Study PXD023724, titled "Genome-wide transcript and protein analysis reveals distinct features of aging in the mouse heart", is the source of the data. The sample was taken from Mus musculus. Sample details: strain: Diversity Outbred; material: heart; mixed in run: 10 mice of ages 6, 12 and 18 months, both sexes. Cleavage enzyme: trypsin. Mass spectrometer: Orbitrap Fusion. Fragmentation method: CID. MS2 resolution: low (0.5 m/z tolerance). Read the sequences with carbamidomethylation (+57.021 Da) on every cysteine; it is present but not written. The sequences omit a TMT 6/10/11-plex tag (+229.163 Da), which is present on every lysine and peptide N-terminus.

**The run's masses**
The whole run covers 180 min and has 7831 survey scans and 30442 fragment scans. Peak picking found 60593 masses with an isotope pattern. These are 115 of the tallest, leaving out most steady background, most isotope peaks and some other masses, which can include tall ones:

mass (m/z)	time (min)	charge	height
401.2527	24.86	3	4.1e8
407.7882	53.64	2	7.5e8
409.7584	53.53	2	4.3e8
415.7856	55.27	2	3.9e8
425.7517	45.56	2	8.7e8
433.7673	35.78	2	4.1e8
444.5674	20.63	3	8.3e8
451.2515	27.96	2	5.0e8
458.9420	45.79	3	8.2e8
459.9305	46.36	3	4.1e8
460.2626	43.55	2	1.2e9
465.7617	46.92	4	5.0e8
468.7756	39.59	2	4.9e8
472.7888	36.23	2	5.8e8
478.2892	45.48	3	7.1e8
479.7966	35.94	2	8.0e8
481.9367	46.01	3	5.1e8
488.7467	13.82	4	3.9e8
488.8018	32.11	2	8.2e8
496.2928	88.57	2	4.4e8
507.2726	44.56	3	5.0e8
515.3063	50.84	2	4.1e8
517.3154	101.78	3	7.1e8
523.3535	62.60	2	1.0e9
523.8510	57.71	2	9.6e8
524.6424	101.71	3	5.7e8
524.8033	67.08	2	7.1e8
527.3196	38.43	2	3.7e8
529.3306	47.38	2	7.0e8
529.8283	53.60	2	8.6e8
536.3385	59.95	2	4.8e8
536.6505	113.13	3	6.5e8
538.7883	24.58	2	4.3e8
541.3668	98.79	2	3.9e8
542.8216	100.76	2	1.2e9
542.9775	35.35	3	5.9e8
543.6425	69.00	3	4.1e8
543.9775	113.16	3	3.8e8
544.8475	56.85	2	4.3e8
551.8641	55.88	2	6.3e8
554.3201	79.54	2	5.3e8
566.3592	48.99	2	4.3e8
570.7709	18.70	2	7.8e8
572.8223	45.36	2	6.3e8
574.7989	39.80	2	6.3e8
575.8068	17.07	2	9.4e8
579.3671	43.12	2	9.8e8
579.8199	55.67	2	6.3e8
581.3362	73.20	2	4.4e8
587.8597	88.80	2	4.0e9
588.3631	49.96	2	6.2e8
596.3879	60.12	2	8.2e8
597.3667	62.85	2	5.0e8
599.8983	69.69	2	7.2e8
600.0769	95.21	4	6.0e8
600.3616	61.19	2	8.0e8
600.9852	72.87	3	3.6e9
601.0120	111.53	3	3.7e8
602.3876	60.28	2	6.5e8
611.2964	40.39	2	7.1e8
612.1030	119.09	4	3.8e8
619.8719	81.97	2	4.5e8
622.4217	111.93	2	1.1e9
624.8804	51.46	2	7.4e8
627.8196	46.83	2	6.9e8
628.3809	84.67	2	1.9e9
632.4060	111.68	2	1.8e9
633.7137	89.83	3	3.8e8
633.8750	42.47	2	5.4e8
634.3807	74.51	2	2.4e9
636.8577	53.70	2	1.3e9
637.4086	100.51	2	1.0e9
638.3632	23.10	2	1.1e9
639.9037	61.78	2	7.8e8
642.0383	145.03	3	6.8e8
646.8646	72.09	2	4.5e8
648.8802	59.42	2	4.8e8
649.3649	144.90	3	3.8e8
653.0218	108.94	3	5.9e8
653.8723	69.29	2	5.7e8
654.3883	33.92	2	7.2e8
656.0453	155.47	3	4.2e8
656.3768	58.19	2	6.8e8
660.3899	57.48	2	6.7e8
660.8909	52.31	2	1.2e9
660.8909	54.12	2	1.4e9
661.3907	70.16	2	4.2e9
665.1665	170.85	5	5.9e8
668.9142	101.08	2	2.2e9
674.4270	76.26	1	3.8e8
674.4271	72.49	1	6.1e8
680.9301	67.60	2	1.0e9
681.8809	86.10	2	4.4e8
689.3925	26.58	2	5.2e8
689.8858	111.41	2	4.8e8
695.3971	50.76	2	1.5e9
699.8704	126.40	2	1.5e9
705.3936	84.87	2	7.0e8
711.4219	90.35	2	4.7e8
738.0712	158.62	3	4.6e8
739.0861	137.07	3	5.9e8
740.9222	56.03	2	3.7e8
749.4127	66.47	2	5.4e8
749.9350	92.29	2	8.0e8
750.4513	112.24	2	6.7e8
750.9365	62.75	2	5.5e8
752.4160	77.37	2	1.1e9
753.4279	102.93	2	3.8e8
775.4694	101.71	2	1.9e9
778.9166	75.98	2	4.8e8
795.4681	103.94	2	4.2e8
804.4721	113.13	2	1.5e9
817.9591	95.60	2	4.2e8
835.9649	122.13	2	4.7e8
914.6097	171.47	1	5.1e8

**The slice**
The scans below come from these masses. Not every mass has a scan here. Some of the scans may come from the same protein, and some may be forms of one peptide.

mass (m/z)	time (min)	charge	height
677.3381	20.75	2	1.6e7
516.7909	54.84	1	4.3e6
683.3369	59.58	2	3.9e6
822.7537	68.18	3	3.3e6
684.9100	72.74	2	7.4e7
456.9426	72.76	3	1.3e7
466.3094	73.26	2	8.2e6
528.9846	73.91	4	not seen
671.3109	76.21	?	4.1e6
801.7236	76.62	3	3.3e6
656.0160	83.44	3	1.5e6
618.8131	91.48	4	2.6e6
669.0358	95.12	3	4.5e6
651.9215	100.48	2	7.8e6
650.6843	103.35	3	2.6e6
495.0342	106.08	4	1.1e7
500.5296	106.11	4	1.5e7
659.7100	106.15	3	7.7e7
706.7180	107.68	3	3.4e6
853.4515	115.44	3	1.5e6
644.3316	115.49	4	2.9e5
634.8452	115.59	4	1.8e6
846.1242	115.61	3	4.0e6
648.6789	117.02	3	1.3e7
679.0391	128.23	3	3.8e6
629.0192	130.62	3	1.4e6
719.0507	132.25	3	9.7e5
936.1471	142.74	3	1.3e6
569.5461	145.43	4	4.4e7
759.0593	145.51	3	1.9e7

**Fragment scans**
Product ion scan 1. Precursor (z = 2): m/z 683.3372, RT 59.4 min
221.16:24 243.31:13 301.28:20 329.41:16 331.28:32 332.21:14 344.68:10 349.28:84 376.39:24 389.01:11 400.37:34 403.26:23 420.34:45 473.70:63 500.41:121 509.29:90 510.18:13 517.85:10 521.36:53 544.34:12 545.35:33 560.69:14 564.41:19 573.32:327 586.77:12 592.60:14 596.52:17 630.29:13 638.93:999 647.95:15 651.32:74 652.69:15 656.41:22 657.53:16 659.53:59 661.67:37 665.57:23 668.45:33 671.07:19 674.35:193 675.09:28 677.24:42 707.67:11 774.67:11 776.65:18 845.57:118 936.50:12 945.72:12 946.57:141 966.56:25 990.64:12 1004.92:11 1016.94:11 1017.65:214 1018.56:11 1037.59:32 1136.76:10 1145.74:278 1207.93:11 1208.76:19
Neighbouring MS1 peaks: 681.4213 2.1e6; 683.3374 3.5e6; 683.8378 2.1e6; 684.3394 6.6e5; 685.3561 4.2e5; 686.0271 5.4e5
Matches:
#1 VAMQDATAQMA - 99%
Protein: Aconitate hydratase, mitochondrial (Aco2, Q99KI0)
Identified fragments:
ion	m/z
b9	1145.74
b8	1017.65
parent-H2O^2	674.35
b7	946.57
b6	845.57
y3	349.28
b4	659.53
y5	521.36
y4	420.34
b2	400.37
y3-H2O	331.28
y10	1037.59
y9	966.56
y2	221.16
y4-NH3	403.26
a1	301.28
b8 isotope	1018.56

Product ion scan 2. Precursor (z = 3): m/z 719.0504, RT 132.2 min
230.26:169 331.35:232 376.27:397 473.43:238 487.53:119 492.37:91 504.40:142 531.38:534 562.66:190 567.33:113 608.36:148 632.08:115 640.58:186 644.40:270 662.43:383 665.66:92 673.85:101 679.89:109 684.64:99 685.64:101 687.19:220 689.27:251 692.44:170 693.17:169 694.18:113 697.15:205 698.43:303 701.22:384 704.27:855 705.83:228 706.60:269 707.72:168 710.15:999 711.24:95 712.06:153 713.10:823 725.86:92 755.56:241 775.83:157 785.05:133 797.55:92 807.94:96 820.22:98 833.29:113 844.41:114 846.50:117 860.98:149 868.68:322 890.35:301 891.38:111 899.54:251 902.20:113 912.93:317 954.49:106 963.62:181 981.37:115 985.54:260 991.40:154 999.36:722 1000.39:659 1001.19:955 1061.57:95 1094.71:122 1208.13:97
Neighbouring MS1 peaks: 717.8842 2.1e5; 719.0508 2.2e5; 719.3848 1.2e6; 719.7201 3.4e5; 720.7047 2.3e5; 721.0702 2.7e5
Matches: unassigned

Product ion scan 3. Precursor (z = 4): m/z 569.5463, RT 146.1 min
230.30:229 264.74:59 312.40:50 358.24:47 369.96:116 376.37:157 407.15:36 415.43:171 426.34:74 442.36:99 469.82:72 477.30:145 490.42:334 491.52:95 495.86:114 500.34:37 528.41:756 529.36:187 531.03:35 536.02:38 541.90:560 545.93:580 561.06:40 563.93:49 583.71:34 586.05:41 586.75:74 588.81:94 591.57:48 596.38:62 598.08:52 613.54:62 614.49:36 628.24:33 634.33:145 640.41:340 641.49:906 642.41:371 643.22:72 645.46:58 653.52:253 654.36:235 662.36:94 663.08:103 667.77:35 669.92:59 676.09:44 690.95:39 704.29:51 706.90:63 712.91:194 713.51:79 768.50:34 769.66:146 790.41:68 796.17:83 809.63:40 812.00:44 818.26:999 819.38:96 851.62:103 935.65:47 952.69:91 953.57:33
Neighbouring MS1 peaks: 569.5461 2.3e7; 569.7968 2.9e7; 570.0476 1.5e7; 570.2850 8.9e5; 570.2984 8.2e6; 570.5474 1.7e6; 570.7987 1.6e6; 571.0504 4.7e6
Matches:
#1 QGLLPLTFADPSDYNK and a calcium ion in place of two protons (+37.947 Da), position not fixed by the fragments - 90%
Protein: Aconitate hydratase, mitochondrial (Aco2, Q99KI0)
Identified fragments:
ion	m/z
y12^2	818.26
b4	641.49
b3	528.41
b4 isotope	642.41
y2	490.42
y3	653.52
y10^2	712.91
b3 isotope	529.36
b2	415.43
y1	376.37
y11^2	769.66
b5^2	369.96
y6^2	495.86
b6	851.62
y2 isotope	491.52
y8^2	588.81
y9^2	662.36
b7	952.69
a4	613.54
b7-NH3	935.65
b1	358.24
b13^2	812.00
b9^2	586.05
a3	500.34
b7 isotope	953.57

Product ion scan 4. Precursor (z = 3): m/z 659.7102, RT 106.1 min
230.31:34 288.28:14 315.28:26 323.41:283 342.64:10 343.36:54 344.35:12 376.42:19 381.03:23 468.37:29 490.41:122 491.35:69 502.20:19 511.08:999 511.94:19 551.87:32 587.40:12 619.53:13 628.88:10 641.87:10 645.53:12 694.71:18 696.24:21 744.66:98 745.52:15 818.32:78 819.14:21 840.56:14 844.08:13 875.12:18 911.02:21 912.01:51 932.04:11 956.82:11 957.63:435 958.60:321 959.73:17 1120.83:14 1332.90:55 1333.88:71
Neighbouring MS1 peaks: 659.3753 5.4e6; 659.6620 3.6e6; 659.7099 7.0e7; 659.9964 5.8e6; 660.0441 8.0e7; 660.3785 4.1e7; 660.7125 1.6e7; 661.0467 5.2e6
Matches:
#1 LFPPSADYPDLRK - 99%
Protein: Creatine kinase S-type, mitochondrial (Ckmt2, Q6P8J7)
Identified fragments:
ion	m/z
y6^2	511.08
b7	957.63
b7 isotope	958.60
y3^2	323.41
b2	490.41
y11^2	744.66
y12^2	818.32
b10	1332.90
b1	343.36
b8-H2O^2	551.87
a1	315.28
y4^2	381.03
y10^2	696.24
y3	645.53

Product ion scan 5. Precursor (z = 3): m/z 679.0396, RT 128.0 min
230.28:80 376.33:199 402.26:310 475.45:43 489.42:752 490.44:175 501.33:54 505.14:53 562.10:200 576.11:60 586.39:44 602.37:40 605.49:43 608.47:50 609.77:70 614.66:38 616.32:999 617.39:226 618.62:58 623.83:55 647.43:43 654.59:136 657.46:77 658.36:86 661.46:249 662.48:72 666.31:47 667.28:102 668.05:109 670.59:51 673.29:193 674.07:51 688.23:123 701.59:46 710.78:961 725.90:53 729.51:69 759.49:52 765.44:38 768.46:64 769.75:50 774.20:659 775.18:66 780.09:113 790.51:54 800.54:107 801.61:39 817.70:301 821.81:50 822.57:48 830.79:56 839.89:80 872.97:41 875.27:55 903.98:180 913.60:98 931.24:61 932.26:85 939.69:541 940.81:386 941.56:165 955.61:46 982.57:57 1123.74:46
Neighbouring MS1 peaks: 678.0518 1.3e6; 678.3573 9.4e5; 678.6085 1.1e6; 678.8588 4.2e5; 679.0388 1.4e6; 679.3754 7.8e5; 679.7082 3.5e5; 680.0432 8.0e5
Matches:
#1 GDVDLALPNVEGDLK, carrying a sodium ion in place of a proton (+21.982 Da) at an undetermined site - 90%
Protein: AHNAK nucleoprotein (Ahnak, E9Q616)
Identified fragments:
ion	m/z
b4	616.32
y11^2	710.78
y2	489.42
b13^2	774.20
b2	402.26
y13^2	817.70
y4	661.46
b4 isotope	617.39
y8^2	562.10
y1	376.33
parent-H2O^3	673.29
y2 isotope	490.44
b11^2	688.23
b6	800.54
b7	913.60
y4 isotope	662.48
b5	729.51
b3	501.33
y3-H2O	586.39
b6 isotope	801.61

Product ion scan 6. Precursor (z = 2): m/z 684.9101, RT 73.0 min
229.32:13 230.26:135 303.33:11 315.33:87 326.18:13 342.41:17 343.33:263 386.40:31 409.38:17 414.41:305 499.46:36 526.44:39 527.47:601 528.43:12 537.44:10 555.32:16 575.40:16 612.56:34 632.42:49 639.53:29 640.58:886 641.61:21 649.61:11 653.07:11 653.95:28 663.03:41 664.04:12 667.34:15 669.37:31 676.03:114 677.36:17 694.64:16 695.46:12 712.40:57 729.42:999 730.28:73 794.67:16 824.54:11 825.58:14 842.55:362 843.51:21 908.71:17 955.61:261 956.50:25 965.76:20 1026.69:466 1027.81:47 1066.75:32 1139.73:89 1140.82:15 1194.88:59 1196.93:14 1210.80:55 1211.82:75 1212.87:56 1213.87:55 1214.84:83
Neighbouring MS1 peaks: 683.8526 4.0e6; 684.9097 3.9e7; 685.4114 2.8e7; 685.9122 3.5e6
Matches:
#1 LAIIPGGGGTQR - 99%
Protein: Methylglutaconyl-CoA hydratase, mitochondrial (Auh, Q9JLZ3)
Identified fragments:
ion	m/z
y8	729.42
b4	640.58
b3	527.47
y11	1026.69
y9	842.55
b2	414.41
b1	343.33
y10	955.61
parent-H2O^2	676.03
a1	315.33
y8 isotope	730.28
b11	1194.88
y8-NH3	712.40
y7	632.42
y11 isotope	1027.81
a3	499.46
a4	612.56
b10	1066.75
y10 isotope	956.50
b4 isotope	641.61
y9 isotope	843.51
b8	908.71
b6	794.67
b3 isotope	528.43

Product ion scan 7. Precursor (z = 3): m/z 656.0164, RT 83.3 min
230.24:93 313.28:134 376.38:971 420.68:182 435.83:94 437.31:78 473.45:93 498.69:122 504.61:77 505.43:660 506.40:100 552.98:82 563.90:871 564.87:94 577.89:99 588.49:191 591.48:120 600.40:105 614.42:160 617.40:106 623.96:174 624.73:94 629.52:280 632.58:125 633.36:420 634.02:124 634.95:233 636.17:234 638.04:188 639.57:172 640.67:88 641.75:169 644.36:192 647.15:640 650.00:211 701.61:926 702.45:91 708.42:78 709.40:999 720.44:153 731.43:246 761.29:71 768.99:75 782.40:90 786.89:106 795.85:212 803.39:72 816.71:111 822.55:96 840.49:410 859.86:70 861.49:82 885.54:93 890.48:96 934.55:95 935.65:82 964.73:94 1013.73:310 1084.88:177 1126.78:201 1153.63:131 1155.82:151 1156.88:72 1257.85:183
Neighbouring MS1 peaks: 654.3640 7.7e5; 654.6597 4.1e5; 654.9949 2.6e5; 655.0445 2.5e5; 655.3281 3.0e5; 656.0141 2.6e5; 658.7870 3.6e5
Matches:
#1 EQLTPSQLMGM[+15.9949]EK - 99%
Protein: Transcription factor A, mitochondrial (Tfam, P40630)
Identified fragments:
ion	m/z
y4	709.40
y1	376.38
b4	701.61
b8^2	563.90
y2	505.43
y9^2	633.36
y5	840.49
b7	1013.73
b9^2	629.52
b11^2 or y11-H2O^2	731.43
b8	1126.78
b9	1257.85
b3	600.40
y2 isotope	506.40
y5-H2O	822.55
b6	885.54
b4 isotope	702.45

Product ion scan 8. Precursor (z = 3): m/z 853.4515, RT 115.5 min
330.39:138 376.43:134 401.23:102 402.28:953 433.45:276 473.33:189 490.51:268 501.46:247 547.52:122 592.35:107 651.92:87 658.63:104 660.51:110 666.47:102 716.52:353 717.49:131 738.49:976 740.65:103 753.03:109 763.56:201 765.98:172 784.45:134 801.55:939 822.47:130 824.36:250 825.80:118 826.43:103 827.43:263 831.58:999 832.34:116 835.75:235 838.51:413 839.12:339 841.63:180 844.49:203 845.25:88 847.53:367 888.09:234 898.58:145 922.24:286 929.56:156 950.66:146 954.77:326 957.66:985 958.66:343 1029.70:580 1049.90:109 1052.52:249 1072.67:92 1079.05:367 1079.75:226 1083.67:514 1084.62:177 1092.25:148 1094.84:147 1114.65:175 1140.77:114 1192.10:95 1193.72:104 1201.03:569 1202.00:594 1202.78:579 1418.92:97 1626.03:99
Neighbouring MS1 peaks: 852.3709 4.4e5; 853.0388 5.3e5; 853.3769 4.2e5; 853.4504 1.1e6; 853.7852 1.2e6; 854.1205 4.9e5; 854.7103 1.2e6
Matches:
#1 GDVPSVGLEGPNIDLQGPEGK plus a sodium ion in place of a proton (+21.982 Da), site not determined - 90%
Protein: AHNAK nucleoprotein (Ahnak, E9Q616)
Identified fragments:
ion	m/z
y7	957.66
y12^2	738.49
b2	402.28
b14^2	801.55
y18^2	1029.70
b9	1083.67
parent-H2O^3	847.53
y19^2	1079.05
y5	716.52
y7 isotope	958.66
b8	954.77
b16^2	922.24
y2	433.45
b3	501.46
y15^2	888.09
y6	844.49
a3	473.33
b7	841.63
b9 isotope	1084.62
b20^2	1092.25
b17^2	950.66
y4^2	330.39
b6	784.45
y1	376.43
y5 isotope	717.49
b10	1140.77
y11	1418.92

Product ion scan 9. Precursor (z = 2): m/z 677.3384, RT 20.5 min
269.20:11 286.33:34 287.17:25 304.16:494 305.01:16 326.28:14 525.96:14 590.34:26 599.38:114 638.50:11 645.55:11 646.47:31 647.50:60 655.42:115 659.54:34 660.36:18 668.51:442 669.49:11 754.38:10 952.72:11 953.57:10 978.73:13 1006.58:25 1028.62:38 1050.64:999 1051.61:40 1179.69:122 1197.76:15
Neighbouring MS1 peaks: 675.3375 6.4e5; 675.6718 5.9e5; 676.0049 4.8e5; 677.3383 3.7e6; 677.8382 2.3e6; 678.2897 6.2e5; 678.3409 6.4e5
Matches: unassigned

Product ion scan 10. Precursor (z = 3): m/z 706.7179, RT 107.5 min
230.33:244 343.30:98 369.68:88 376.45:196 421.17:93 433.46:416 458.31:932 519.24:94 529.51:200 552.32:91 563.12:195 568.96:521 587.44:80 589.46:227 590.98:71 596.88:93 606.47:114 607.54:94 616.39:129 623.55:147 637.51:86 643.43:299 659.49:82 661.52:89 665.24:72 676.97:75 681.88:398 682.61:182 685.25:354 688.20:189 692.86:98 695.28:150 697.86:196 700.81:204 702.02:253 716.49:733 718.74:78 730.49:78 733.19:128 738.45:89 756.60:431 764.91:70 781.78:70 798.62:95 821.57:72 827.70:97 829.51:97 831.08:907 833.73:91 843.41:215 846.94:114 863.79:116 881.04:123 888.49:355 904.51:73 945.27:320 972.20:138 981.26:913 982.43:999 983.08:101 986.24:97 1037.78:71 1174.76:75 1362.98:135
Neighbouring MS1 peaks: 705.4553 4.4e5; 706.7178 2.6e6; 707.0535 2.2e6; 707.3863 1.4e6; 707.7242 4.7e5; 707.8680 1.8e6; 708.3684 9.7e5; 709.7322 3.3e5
Matches: unidentified

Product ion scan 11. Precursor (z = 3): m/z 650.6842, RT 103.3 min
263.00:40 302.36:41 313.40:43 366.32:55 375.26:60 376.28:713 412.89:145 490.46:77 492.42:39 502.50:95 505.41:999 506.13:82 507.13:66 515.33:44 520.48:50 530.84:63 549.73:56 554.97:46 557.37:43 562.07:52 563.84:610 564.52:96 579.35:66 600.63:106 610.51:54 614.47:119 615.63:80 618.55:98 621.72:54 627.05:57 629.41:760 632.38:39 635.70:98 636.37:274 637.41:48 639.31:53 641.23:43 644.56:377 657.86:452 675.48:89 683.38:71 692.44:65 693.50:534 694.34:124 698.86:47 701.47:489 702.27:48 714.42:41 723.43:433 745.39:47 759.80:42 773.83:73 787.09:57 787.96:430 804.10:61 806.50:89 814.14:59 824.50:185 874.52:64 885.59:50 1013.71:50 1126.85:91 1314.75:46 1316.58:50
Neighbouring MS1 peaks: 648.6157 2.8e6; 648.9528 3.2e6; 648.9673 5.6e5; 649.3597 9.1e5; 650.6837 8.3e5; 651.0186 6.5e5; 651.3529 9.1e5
Compared with scan 7, the neutral mass is about 16.00 Da lighter. Shared peaks include that scan's b4, b6, b7, b8, b8^2, b9^2, y1 and y2. Shifted by that mass: that scan's y4 to 693.50, y5 to 824.50.
Matches:
#1 EQLTPSQLMGMEK - 99%
Protein: Transcription factor A, mitochondrial (Tfam, P40630)
Identified fragments:
ion	m/z
y2	505.41
b9^2	629.41
y1	376.28
b8^2	563.84
y4	693.50
b4	701.47
b10^2	657.86
b11^2	723.43
b12^2	787.96
y3	636.37
y5	824.50
y5^2	412.89
y4 isotope	694.34
b3	600.63
y3-H2O	618.55
b8	1126.85
y5-H2O	806.50
y4-H2O	675.48
b4-H2O	683.38
b7	1013.71
b6	885.59
y3 isotope	637.41
b4 isotope	702.27
b8-H2O^2	554.97
b10	1314.75

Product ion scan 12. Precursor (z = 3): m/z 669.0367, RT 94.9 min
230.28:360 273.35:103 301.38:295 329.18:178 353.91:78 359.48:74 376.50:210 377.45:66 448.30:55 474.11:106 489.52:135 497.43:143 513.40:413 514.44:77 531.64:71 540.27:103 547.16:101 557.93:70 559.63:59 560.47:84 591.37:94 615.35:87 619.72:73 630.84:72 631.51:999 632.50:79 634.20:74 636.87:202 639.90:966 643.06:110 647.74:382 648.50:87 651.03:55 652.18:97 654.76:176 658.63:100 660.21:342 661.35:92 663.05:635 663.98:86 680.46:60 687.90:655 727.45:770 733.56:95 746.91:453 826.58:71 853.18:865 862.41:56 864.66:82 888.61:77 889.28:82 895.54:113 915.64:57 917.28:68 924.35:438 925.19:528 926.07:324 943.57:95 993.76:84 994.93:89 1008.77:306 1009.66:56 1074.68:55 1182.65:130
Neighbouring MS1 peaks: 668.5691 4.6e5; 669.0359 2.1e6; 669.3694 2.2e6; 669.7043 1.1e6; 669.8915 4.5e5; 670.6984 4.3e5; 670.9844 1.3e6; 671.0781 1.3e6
Matches:
#1 APDVDVSVAGPDAALK + a sodium ion in place of a proton (+21.982 Da) (site open) - 90%
Protein: AHNAK nucleoprotein (Ahnak, E9Q616)
Identified fragments:
ion	m/z
y4	631.51
y11^2	639.90
y15^2	853.18
b5	727.45
b12^2	687.90
parent-H2O^3	663.05
y13^2	746.91
b3	513.40
b1	301.38
y1	376.50
y8^2	497.43
y2	489.52
b7-H2O	895.54
a1	273.35
y9^2	547.16
y3	560.47
y8	993.76
y4 isotope	632.50
b3 isotope	514.44
b11^2	619.72
b6	826.58
y1 isotope	377.45
y9-H2O	1074.68

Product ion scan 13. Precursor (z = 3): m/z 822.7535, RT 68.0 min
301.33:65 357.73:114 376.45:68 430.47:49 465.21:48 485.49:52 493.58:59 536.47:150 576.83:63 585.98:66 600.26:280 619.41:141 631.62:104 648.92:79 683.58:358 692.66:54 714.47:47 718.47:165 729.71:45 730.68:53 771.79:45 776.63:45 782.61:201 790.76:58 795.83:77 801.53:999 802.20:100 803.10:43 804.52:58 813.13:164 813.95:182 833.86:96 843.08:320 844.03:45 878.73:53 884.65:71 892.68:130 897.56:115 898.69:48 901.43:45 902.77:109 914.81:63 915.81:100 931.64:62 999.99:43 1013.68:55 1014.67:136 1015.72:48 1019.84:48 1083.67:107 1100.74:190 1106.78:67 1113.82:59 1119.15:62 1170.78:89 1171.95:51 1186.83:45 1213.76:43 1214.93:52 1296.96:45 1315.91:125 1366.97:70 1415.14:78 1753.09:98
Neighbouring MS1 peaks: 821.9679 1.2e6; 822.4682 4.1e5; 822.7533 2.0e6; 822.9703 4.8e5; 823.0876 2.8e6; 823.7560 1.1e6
Matches:
#1 NRVDTSPTPVSWDVM[+15.9949]CK - 99%
Protein: NADH dehydrogenase [ubiquinone] 1 beta subcomplex subunit 8, mitochondrial (Ndufb8, Q9D6J5)
Identified fragments:
ion	m/z
y3	683.58
b13^2	843.08
y4	782.61
b8	1100.74
y2	536.47
b14^2	892.68
y5	897.56
b4^2	357.73
b6	902.77
y6	1083.67
y13	1753.09
y7	1170.78
b10^2	648.92
b6-H2O	884.65
y1	376.45
y7^2	585.98
b11^2	692.66
y7 isotope	1171.95
y5 isotope	898.69
b4	714.47
b12-H2O^2	776.63
b10	1296.96

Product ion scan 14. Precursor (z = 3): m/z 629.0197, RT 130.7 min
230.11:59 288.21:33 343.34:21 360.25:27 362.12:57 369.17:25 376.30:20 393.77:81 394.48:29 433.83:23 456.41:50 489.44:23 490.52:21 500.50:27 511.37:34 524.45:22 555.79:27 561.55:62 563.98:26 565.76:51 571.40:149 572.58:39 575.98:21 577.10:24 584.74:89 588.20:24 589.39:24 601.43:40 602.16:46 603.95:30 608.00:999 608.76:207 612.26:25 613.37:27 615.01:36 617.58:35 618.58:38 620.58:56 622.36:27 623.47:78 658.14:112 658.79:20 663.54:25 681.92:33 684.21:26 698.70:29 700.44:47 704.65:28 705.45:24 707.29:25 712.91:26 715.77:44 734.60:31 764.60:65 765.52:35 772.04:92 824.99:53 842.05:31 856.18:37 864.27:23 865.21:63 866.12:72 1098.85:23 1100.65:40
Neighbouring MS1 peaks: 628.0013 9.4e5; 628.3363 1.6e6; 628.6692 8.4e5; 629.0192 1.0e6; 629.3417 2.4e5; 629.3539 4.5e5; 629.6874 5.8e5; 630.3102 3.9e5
Matches:
#1 ILDISNVDLAM[+15.9949]GK and a sodium ion in place of a proton (+21.982 Da), position not fixed by the fragments - 90%
Protein: Mitochondrial import inner membrane translocase subunit TIM44 (Timm44, O35857)
Identified fragments:
ion	m/z
b3	571.40
y10^2	658.14
y12^2	772.04
y5	764.60
b2	456.41
y9^2	601.43
b3 isotope	572.58
y5 isotope	765.52
b1	343.34
y1	376.30

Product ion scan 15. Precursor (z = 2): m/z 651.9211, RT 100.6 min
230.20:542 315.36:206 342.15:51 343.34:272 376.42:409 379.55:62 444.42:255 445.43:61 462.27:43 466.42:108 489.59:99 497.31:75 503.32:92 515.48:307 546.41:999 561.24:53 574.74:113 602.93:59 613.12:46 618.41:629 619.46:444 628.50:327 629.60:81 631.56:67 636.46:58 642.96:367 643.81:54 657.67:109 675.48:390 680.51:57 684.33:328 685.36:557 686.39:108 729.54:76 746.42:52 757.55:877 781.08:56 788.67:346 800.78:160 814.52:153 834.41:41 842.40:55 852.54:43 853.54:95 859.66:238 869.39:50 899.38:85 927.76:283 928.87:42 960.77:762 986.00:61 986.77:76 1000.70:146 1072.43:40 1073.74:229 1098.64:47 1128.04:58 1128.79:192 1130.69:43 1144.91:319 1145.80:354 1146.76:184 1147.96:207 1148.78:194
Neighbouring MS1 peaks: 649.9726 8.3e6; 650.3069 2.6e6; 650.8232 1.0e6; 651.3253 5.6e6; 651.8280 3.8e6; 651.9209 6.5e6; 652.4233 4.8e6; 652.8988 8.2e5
Matches:
#1 ITALEGLK - 99%
Protein: Creatine kinase S-type, mitochondrial (Ckmt2, Q6P8J7)
Identified fragments:
ion	m/z
y3	546.41
b5	757.55
y7	960.77
y1	376.42
y4	675.48
parent-H2O^2	642.96
y5	788.67
b4	628.50
b3	515.48
b7	927.76
b1	343.34
b2	444.42
y6	859.66
a1	315.36
b6	814.52
y2	489.59
b4 isotope	629.60
a5	729.54
b3-H2O	497.31
b2 isotope	445.43
b7 isotope	928.87

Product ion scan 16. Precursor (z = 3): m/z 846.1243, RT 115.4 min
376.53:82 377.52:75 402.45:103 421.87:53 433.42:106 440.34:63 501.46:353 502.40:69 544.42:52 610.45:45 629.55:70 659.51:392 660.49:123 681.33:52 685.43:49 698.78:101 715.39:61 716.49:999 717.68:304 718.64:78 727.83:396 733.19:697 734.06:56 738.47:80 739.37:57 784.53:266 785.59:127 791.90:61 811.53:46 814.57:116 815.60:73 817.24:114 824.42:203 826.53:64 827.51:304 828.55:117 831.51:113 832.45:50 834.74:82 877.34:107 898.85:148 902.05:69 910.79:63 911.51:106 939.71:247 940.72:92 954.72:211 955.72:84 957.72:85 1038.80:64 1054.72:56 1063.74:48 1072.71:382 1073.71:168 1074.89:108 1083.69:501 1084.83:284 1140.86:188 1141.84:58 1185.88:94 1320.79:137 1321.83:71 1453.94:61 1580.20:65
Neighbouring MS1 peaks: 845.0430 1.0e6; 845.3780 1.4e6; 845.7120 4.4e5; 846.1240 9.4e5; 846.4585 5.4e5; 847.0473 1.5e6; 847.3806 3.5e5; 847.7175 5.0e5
Relative to scan 8, the neutral mass is about 21.98 Da lighter. Shared peaks include scan 8's b6, b8, b9, b10, y1, y2, y5 and y7. Shifted by that mass, divided by the ion's charge: that scan's y12^2 to 727.83, y15^2 to 877.34.
Matches:
#1 GDVPSVGLEGPNIDLQGPEGK - 99%
Protein: AHNAK nucleoprotein (Ahnak, E9Q616)
Identified fragments:
ion	m/z
y5	716.49
b13^2	733.19
b9	1083.69
y12^2	727.83
y4	659.51
y8	1072.71
b3	501.46
y5 isotope	717.68
y6-NH3	827.51
b9 isotope	1084.83
b6	784.53
b17^2 or y7-H2O	939.71
b8	954.72
b10	1140.86
y8 isotope	1073.71
b6 isotope	785.59
y4 isotope	660.49
y6-NH3 isotope	828.55
y15^2	877.34
y2	433.42
b2	402.45
y11^2	698.78
y9	1185.88
y7	957.72
b8 isotope	955.72
y1	376.53
b16-H2O^2	902.05
b3 isotope	502.40
y6-H2O	826.53
y13^2	791.90
y12	1453.94
b10 isotope	1141.84
y8-H2O	1054.72
y3-H2O	544.42
b5	685.43
b11-H2O^2	610.45

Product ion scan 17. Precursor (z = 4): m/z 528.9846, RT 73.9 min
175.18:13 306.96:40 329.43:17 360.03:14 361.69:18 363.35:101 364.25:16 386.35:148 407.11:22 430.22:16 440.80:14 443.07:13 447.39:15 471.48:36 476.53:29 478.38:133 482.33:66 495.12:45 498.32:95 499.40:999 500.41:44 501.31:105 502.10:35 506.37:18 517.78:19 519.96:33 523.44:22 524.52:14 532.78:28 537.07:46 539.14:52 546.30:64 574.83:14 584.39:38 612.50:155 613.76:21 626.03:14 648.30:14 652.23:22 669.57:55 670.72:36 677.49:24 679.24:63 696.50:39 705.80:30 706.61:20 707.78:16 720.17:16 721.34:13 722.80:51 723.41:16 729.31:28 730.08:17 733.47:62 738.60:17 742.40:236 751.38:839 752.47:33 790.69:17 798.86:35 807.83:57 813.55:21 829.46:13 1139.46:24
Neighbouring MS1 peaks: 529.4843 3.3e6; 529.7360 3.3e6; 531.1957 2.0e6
Matches:
#1 VGLIGSCTNSSYEDMGR with a calcium ion in place of two protons (+37.947 Da); the site is not settled - 90%
Protein: Aconitate hydratase, mitochondrial (Aco2, Q99KI0)
Identified fragments:
ion	m/z
b3	499.40
y13^2	751.38
y13-H2O^2	742.40
b4	612.50
b2	386.35
y4	478.38
y3	363.35
y11^2	679.24
y14^2	807.83
b5	669.57
y12^2	722.80
a3	471.48
y14-H2O^2	798.86
y3 isotope	364.25

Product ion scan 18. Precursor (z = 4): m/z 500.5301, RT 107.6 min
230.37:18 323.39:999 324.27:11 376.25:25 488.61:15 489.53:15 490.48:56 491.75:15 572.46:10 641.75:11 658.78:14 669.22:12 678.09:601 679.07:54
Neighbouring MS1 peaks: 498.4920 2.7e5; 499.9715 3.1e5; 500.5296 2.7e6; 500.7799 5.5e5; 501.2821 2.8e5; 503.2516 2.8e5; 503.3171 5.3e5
Matches:
#1 LFPPSADYPDLRK + a sodium ion in place of a proton (+21.982 Da) (site open) - 40%
Protein: Creatine kinase S-type, mitochondrial (Ckmt2, Q6P8J7), if the peptide is right
Identified fragments:
ion	m/z
y3^2	323.39
b10^2	678.09
y1	376.25

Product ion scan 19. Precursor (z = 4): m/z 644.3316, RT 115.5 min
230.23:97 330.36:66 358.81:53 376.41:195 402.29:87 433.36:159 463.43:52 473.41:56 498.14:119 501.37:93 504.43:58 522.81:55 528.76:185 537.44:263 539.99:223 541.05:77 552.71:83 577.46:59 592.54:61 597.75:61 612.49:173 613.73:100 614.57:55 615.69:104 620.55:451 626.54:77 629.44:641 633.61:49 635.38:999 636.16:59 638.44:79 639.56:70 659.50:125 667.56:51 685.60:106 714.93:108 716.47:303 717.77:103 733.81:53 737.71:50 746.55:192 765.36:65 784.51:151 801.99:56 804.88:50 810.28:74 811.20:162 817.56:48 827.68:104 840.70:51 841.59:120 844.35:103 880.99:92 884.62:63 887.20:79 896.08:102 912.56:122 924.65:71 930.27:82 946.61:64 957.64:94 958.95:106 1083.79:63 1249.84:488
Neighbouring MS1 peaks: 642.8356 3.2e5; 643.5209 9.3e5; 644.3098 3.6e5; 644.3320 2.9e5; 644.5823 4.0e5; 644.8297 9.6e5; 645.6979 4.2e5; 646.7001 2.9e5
Relative to scan 16, the neutral mass is about 37.95 Da heavier. Shared peaks include scan 16's b5, b6, b9, y1, y2, y4, y5 and y7. Shifted by that mass, divided by the ion's charge: that scan's y11^2 to 717.77, y12^2 to 746.55, y13^2 to 811.20, y15^2 to 896.08.
Matches:
#1 GDVPSVGLEGPNIDLQGPEGK with a calcium ion in place of two protons (+37.947 Da); the site is not settled - 90%
Protein: AHNAK nucleoprotein (Ahnak, E9Q616)
Identified fragments:
ion	m/z
y5	716.47
y1	376.41
y12^2	746.55
y9^2	612.49
y13^2	811.20
y2	433.36
b6	784.51
y4	659.50
b7	841.59
b17^2	958.95
b5	685.60
y11^2	717.77
y15^2	896.08
y7	957.64
b3	501.37
b2	402.29
b16^2	930.27
y15-H2O^2	887.20
y4^2	330.36
b9	1083.79
a3	473.41
y13-H2O^2	801.99
y5^2	358.81

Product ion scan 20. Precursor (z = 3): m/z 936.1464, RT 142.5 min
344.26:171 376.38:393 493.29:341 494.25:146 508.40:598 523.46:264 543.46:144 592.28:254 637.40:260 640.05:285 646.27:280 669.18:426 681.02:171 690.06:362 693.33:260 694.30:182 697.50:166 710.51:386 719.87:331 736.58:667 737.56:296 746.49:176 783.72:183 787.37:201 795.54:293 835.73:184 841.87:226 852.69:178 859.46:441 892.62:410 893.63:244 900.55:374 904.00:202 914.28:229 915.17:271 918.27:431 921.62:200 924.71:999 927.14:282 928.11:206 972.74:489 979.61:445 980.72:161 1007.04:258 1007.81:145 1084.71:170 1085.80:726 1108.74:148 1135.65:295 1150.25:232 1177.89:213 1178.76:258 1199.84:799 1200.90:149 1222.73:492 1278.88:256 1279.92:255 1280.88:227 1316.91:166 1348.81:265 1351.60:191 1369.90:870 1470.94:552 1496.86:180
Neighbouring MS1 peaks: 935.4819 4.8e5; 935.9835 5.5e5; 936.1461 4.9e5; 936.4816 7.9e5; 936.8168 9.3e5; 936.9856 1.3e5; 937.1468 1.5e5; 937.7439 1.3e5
Matches:
#1 GTQETILLNHTFNETQIEWFR - 99%
Protein: Aconitate hydratase, mitochondrial (Aco2, Q99KI0)
Identified fragments:
ion	m/z
y10	1369.90
b9	1199.84
b8 or b17^2	1085.80
y3	508.40
y11	1470.94
y9	1222.73
b7	972.74
y7	979.61
y14^2	918.27
b10^2	669.18
b11-H2O^2	710.51
b11^2	719.87
y12-H2O^2	795.54
y4	637.40
b18^2	1150.25
y13-H2O^2	852.69
b5	746.49
b20^2	1316.91
y7 isotope	980.72
b9 isotope	1200.90
y8	1108.74

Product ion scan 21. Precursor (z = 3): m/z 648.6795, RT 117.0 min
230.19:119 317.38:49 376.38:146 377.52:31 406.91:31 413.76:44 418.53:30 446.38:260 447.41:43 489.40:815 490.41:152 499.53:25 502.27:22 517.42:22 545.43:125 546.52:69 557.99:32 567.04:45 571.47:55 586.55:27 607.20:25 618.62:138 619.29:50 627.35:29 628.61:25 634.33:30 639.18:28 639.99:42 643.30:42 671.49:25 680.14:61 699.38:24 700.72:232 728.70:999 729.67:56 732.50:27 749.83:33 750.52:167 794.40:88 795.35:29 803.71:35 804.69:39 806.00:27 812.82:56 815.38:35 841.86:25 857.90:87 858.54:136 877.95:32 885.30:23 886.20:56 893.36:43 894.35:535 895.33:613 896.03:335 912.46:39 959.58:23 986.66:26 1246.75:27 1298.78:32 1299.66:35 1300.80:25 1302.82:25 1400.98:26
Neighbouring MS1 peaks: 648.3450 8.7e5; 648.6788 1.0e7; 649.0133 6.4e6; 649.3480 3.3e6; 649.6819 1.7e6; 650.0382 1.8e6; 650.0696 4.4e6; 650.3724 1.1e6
Matches:
#1 SEVPGIFCAGADLK and a sodium ion in place of a proton (+21.982 Da), position not fixed by the fragments - 90%
Protein: Methylglutaconyl-CoA hydratase, mitochondrial (Auh, Q9JLZ3)
Identified fragments:
ion	m/z
b12^2	728.70
y2	489.40
b2	446.38
y11^2	700.72
y2 isotope	490.41
y1	376.38
b3	545.43
b1	317.38
y8^2	567.04
b2 isotope	447.41
y1 isotope	377.52
y10	1302.82
a5	671.49
b5	699.38
b7	959.58
a3	517.42

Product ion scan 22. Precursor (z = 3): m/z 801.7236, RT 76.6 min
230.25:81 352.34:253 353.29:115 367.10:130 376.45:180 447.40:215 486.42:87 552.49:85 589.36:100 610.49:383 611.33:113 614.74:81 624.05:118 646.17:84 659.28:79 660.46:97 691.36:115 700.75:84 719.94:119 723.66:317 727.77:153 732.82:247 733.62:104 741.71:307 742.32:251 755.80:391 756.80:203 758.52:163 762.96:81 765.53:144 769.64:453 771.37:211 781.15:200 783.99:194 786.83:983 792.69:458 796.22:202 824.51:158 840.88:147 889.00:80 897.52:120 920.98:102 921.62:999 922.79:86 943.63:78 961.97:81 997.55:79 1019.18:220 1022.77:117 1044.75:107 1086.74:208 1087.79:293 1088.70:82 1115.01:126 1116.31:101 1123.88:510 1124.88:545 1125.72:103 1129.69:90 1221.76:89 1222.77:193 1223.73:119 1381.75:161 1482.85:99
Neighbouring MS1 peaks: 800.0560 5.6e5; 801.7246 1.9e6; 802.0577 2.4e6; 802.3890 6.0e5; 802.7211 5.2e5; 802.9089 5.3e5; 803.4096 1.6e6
Matches: unassigned

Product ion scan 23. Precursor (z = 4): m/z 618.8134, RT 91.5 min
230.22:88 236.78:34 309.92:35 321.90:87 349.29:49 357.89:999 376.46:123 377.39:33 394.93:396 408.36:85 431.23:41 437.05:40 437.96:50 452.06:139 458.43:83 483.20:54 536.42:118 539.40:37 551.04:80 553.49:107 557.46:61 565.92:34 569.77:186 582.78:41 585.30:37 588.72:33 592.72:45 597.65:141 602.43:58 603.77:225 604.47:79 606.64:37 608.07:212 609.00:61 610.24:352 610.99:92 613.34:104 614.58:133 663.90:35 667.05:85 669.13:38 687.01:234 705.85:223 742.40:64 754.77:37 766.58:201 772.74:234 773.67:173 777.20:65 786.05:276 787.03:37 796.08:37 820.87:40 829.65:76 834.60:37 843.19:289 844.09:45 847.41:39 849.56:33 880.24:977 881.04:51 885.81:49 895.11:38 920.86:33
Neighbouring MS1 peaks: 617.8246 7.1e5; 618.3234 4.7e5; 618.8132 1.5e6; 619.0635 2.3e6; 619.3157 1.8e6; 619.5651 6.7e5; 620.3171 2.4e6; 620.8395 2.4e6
Matches: unidentified

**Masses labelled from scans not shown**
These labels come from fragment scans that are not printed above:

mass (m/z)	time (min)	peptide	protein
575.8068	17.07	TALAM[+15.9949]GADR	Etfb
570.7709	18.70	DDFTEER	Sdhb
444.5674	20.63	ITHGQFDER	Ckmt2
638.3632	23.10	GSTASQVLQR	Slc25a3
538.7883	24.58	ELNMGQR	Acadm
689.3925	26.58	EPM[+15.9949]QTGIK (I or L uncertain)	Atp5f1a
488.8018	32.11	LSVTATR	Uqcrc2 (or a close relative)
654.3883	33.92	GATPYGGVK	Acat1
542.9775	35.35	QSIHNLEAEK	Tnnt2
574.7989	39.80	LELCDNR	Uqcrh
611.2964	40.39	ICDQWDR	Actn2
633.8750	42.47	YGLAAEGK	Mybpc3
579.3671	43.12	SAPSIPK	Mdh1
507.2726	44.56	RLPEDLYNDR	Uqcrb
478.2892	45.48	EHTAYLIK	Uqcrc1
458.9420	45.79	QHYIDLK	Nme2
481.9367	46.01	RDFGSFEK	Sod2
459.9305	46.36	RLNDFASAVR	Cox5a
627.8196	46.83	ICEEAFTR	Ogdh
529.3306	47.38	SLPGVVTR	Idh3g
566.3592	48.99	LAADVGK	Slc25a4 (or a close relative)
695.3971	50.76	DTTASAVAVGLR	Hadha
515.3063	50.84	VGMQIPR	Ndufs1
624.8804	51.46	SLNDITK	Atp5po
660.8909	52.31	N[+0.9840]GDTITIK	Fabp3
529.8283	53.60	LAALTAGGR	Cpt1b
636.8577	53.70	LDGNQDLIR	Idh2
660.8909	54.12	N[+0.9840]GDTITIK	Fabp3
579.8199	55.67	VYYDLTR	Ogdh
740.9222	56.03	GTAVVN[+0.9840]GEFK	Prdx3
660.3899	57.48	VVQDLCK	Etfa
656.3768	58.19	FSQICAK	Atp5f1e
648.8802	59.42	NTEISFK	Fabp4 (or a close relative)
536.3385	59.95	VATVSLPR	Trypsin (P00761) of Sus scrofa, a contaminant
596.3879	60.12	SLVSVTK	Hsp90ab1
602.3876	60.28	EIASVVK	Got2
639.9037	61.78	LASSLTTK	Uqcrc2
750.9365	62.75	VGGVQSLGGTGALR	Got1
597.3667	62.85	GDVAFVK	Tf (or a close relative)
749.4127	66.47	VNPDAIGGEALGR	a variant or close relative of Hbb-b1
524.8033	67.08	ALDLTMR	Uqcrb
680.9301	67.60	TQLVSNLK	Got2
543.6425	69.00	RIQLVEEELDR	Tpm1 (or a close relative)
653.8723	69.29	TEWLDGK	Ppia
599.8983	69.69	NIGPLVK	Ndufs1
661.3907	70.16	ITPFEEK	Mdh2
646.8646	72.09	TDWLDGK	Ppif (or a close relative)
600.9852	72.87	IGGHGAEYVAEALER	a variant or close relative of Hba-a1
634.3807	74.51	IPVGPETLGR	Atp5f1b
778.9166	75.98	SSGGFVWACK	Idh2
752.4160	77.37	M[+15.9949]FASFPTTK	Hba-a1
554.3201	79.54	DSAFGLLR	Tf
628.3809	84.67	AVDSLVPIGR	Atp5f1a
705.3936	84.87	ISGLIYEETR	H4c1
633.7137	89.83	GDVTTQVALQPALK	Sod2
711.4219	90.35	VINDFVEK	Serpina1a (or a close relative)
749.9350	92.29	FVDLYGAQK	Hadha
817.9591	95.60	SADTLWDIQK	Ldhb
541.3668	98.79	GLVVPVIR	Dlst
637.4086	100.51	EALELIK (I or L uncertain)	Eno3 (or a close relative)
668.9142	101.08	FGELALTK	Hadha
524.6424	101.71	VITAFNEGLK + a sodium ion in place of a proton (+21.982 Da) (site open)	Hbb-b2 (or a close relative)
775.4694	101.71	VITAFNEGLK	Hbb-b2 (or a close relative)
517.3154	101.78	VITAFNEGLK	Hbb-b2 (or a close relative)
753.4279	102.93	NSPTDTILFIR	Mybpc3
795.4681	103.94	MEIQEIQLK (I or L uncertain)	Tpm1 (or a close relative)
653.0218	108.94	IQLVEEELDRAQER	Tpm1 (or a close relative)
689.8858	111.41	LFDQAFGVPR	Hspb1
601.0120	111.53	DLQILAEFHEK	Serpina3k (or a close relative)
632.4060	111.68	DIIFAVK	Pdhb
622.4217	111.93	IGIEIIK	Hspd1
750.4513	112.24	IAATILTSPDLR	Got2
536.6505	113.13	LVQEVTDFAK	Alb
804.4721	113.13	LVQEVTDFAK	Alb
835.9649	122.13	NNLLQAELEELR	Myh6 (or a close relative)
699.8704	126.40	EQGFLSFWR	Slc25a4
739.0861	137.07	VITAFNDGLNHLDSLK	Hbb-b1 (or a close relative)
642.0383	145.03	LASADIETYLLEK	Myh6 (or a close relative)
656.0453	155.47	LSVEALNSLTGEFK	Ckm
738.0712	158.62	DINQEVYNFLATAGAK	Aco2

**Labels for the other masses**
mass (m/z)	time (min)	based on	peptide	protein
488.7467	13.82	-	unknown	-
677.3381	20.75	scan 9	unknown	-
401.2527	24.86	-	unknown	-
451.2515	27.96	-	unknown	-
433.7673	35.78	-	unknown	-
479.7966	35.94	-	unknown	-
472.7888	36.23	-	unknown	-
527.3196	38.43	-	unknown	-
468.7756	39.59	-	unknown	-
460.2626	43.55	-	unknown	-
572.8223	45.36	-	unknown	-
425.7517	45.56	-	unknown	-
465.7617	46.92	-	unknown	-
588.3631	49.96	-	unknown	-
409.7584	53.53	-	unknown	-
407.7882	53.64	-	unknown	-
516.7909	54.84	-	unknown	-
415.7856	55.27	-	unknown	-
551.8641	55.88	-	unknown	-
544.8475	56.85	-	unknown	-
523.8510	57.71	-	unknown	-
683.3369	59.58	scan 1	VAMQDATAQMA	Aco2
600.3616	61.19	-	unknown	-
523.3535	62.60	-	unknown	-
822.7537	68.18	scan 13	NRVDTSPTPVSWDVM[+15.9949]CK	Ndufb8
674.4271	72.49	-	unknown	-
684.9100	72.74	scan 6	LAIIPGGGGTQR	Auh
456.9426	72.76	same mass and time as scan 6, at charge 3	LAIIPGGGGTQR	Auh
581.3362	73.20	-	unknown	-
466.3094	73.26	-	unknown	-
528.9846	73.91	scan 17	VGLIGSCTNSSYEDMGR + a calcium ion in place of two protons (+37.947 Da) (site open)	Aco2
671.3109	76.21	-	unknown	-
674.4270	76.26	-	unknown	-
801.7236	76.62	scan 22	unknown	-
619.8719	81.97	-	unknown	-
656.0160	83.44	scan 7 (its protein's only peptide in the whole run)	EQLTPSQLMGM[+15.9949]EK	Tfam (rests on one peptide)
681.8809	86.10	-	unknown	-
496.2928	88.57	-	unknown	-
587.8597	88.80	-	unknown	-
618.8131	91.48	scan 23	unknown	-
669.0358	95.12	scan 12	APDVDVSVAGPDAALK plus a sodium ion in place of a proton (+21.982 Da), site not determined	Ahnak
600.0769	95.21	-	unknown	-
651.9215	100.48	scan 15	ITALEGLK	Ckmt2
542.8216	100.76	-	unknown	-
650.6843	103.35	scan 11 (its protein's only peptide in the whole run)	EQLTPSQLMGMEK	Tfam (rests on one peptide)
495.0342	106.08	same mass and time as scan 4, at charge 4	LFPPSADYPDLRK	Ckmt2
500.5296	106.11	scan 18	LFPPSADYPDLRK with a sodium ion in place of a proton (+21.982 Da); the site is not settled (only a guess)	Ckmt2, if the peptide is right
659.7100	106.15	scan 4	LFPPSADYPDLRK	Ckmt2
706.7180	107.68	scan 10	unknown	-
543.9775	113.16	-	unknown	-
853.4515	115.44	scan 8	GDVPSVGLEGPNIDLQGPEGK plus a sodium ion in place of a proton (+21.982 Da), site not determined	Ahnak
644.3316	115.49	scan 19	GDVPSVGLEGPNIDLQGPEGK + a calcium ion in place of two protons (+37.947 Da) (site open)	Ahnak
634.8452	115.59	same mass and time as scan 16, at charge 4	GDVPSVGLEGPNIDLQGPEGK	Ahnak
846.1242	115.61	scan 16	GDVPSVGLEGPNIDLQGPEGK	Ahnak
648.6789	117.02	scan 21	SEVPGIFCAGADLK plus a sodium ion in place of a proton (+21.982 Da), site not determined	Auh
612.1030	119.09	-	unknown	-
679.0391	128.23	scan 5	GDVDLALPNVEGDLK + a sodium ion in place of a proton (+21.982 Da) (site open)	Ahnak
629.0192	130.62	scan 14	ILDISNVDLAM[+15.9949]GK with a sodium ion in place of a proton (+21.982 Da) (unlocalised)	Timm44
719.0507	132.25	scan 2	unknown	-
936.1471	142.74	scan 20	GTQETILLNHTFNETQIEWFR	Aco2
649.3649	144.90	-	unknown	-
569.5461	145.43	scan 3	QGLLPLTFADPSDYNK with a calcium ion in place of two protons (+37.947 Da) (unlocalised)	Aco2
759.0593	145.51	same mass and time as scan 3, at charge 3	QGLLPLTFADPSDYNK + a calcium ion in place of two protons (+37.947 Da) (site open)	Aco2
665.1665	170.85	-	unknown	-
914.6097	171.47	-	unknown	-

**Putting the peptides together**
- Scans 1, 3, 17 and 20: 4 peptides of Aconitate hydratase, mitochondrial (Aco2, Q99KI0). These scans cover residues 96-106, 379-395, 702-717 and 747-767 of its 780 residues.
- Scans 4 and 15: 2 peptides of Creatine kinase S-type, mitochondrial (Ckmt2, Q6P8J7). These scans cover residues 47-59 and 193-200 of its 419 residues. Scan 18 may belong here too.
- Scans 5, 8, 12, 16 and 19: 3 peptides of AHNAK nucleoprotein (Ahnak, E9Q616). These scans cover residues 4253-4267, 4837-4852 and 4990-5010 of its 5656 residues.
- Scans 6 and 21: 2 peptides of Methylglutaconyl-CoA hydratase, mitochondrial (Auh, Q9JLZ3). These scans cover residues 106-119 and 187-198 of its 314 residues.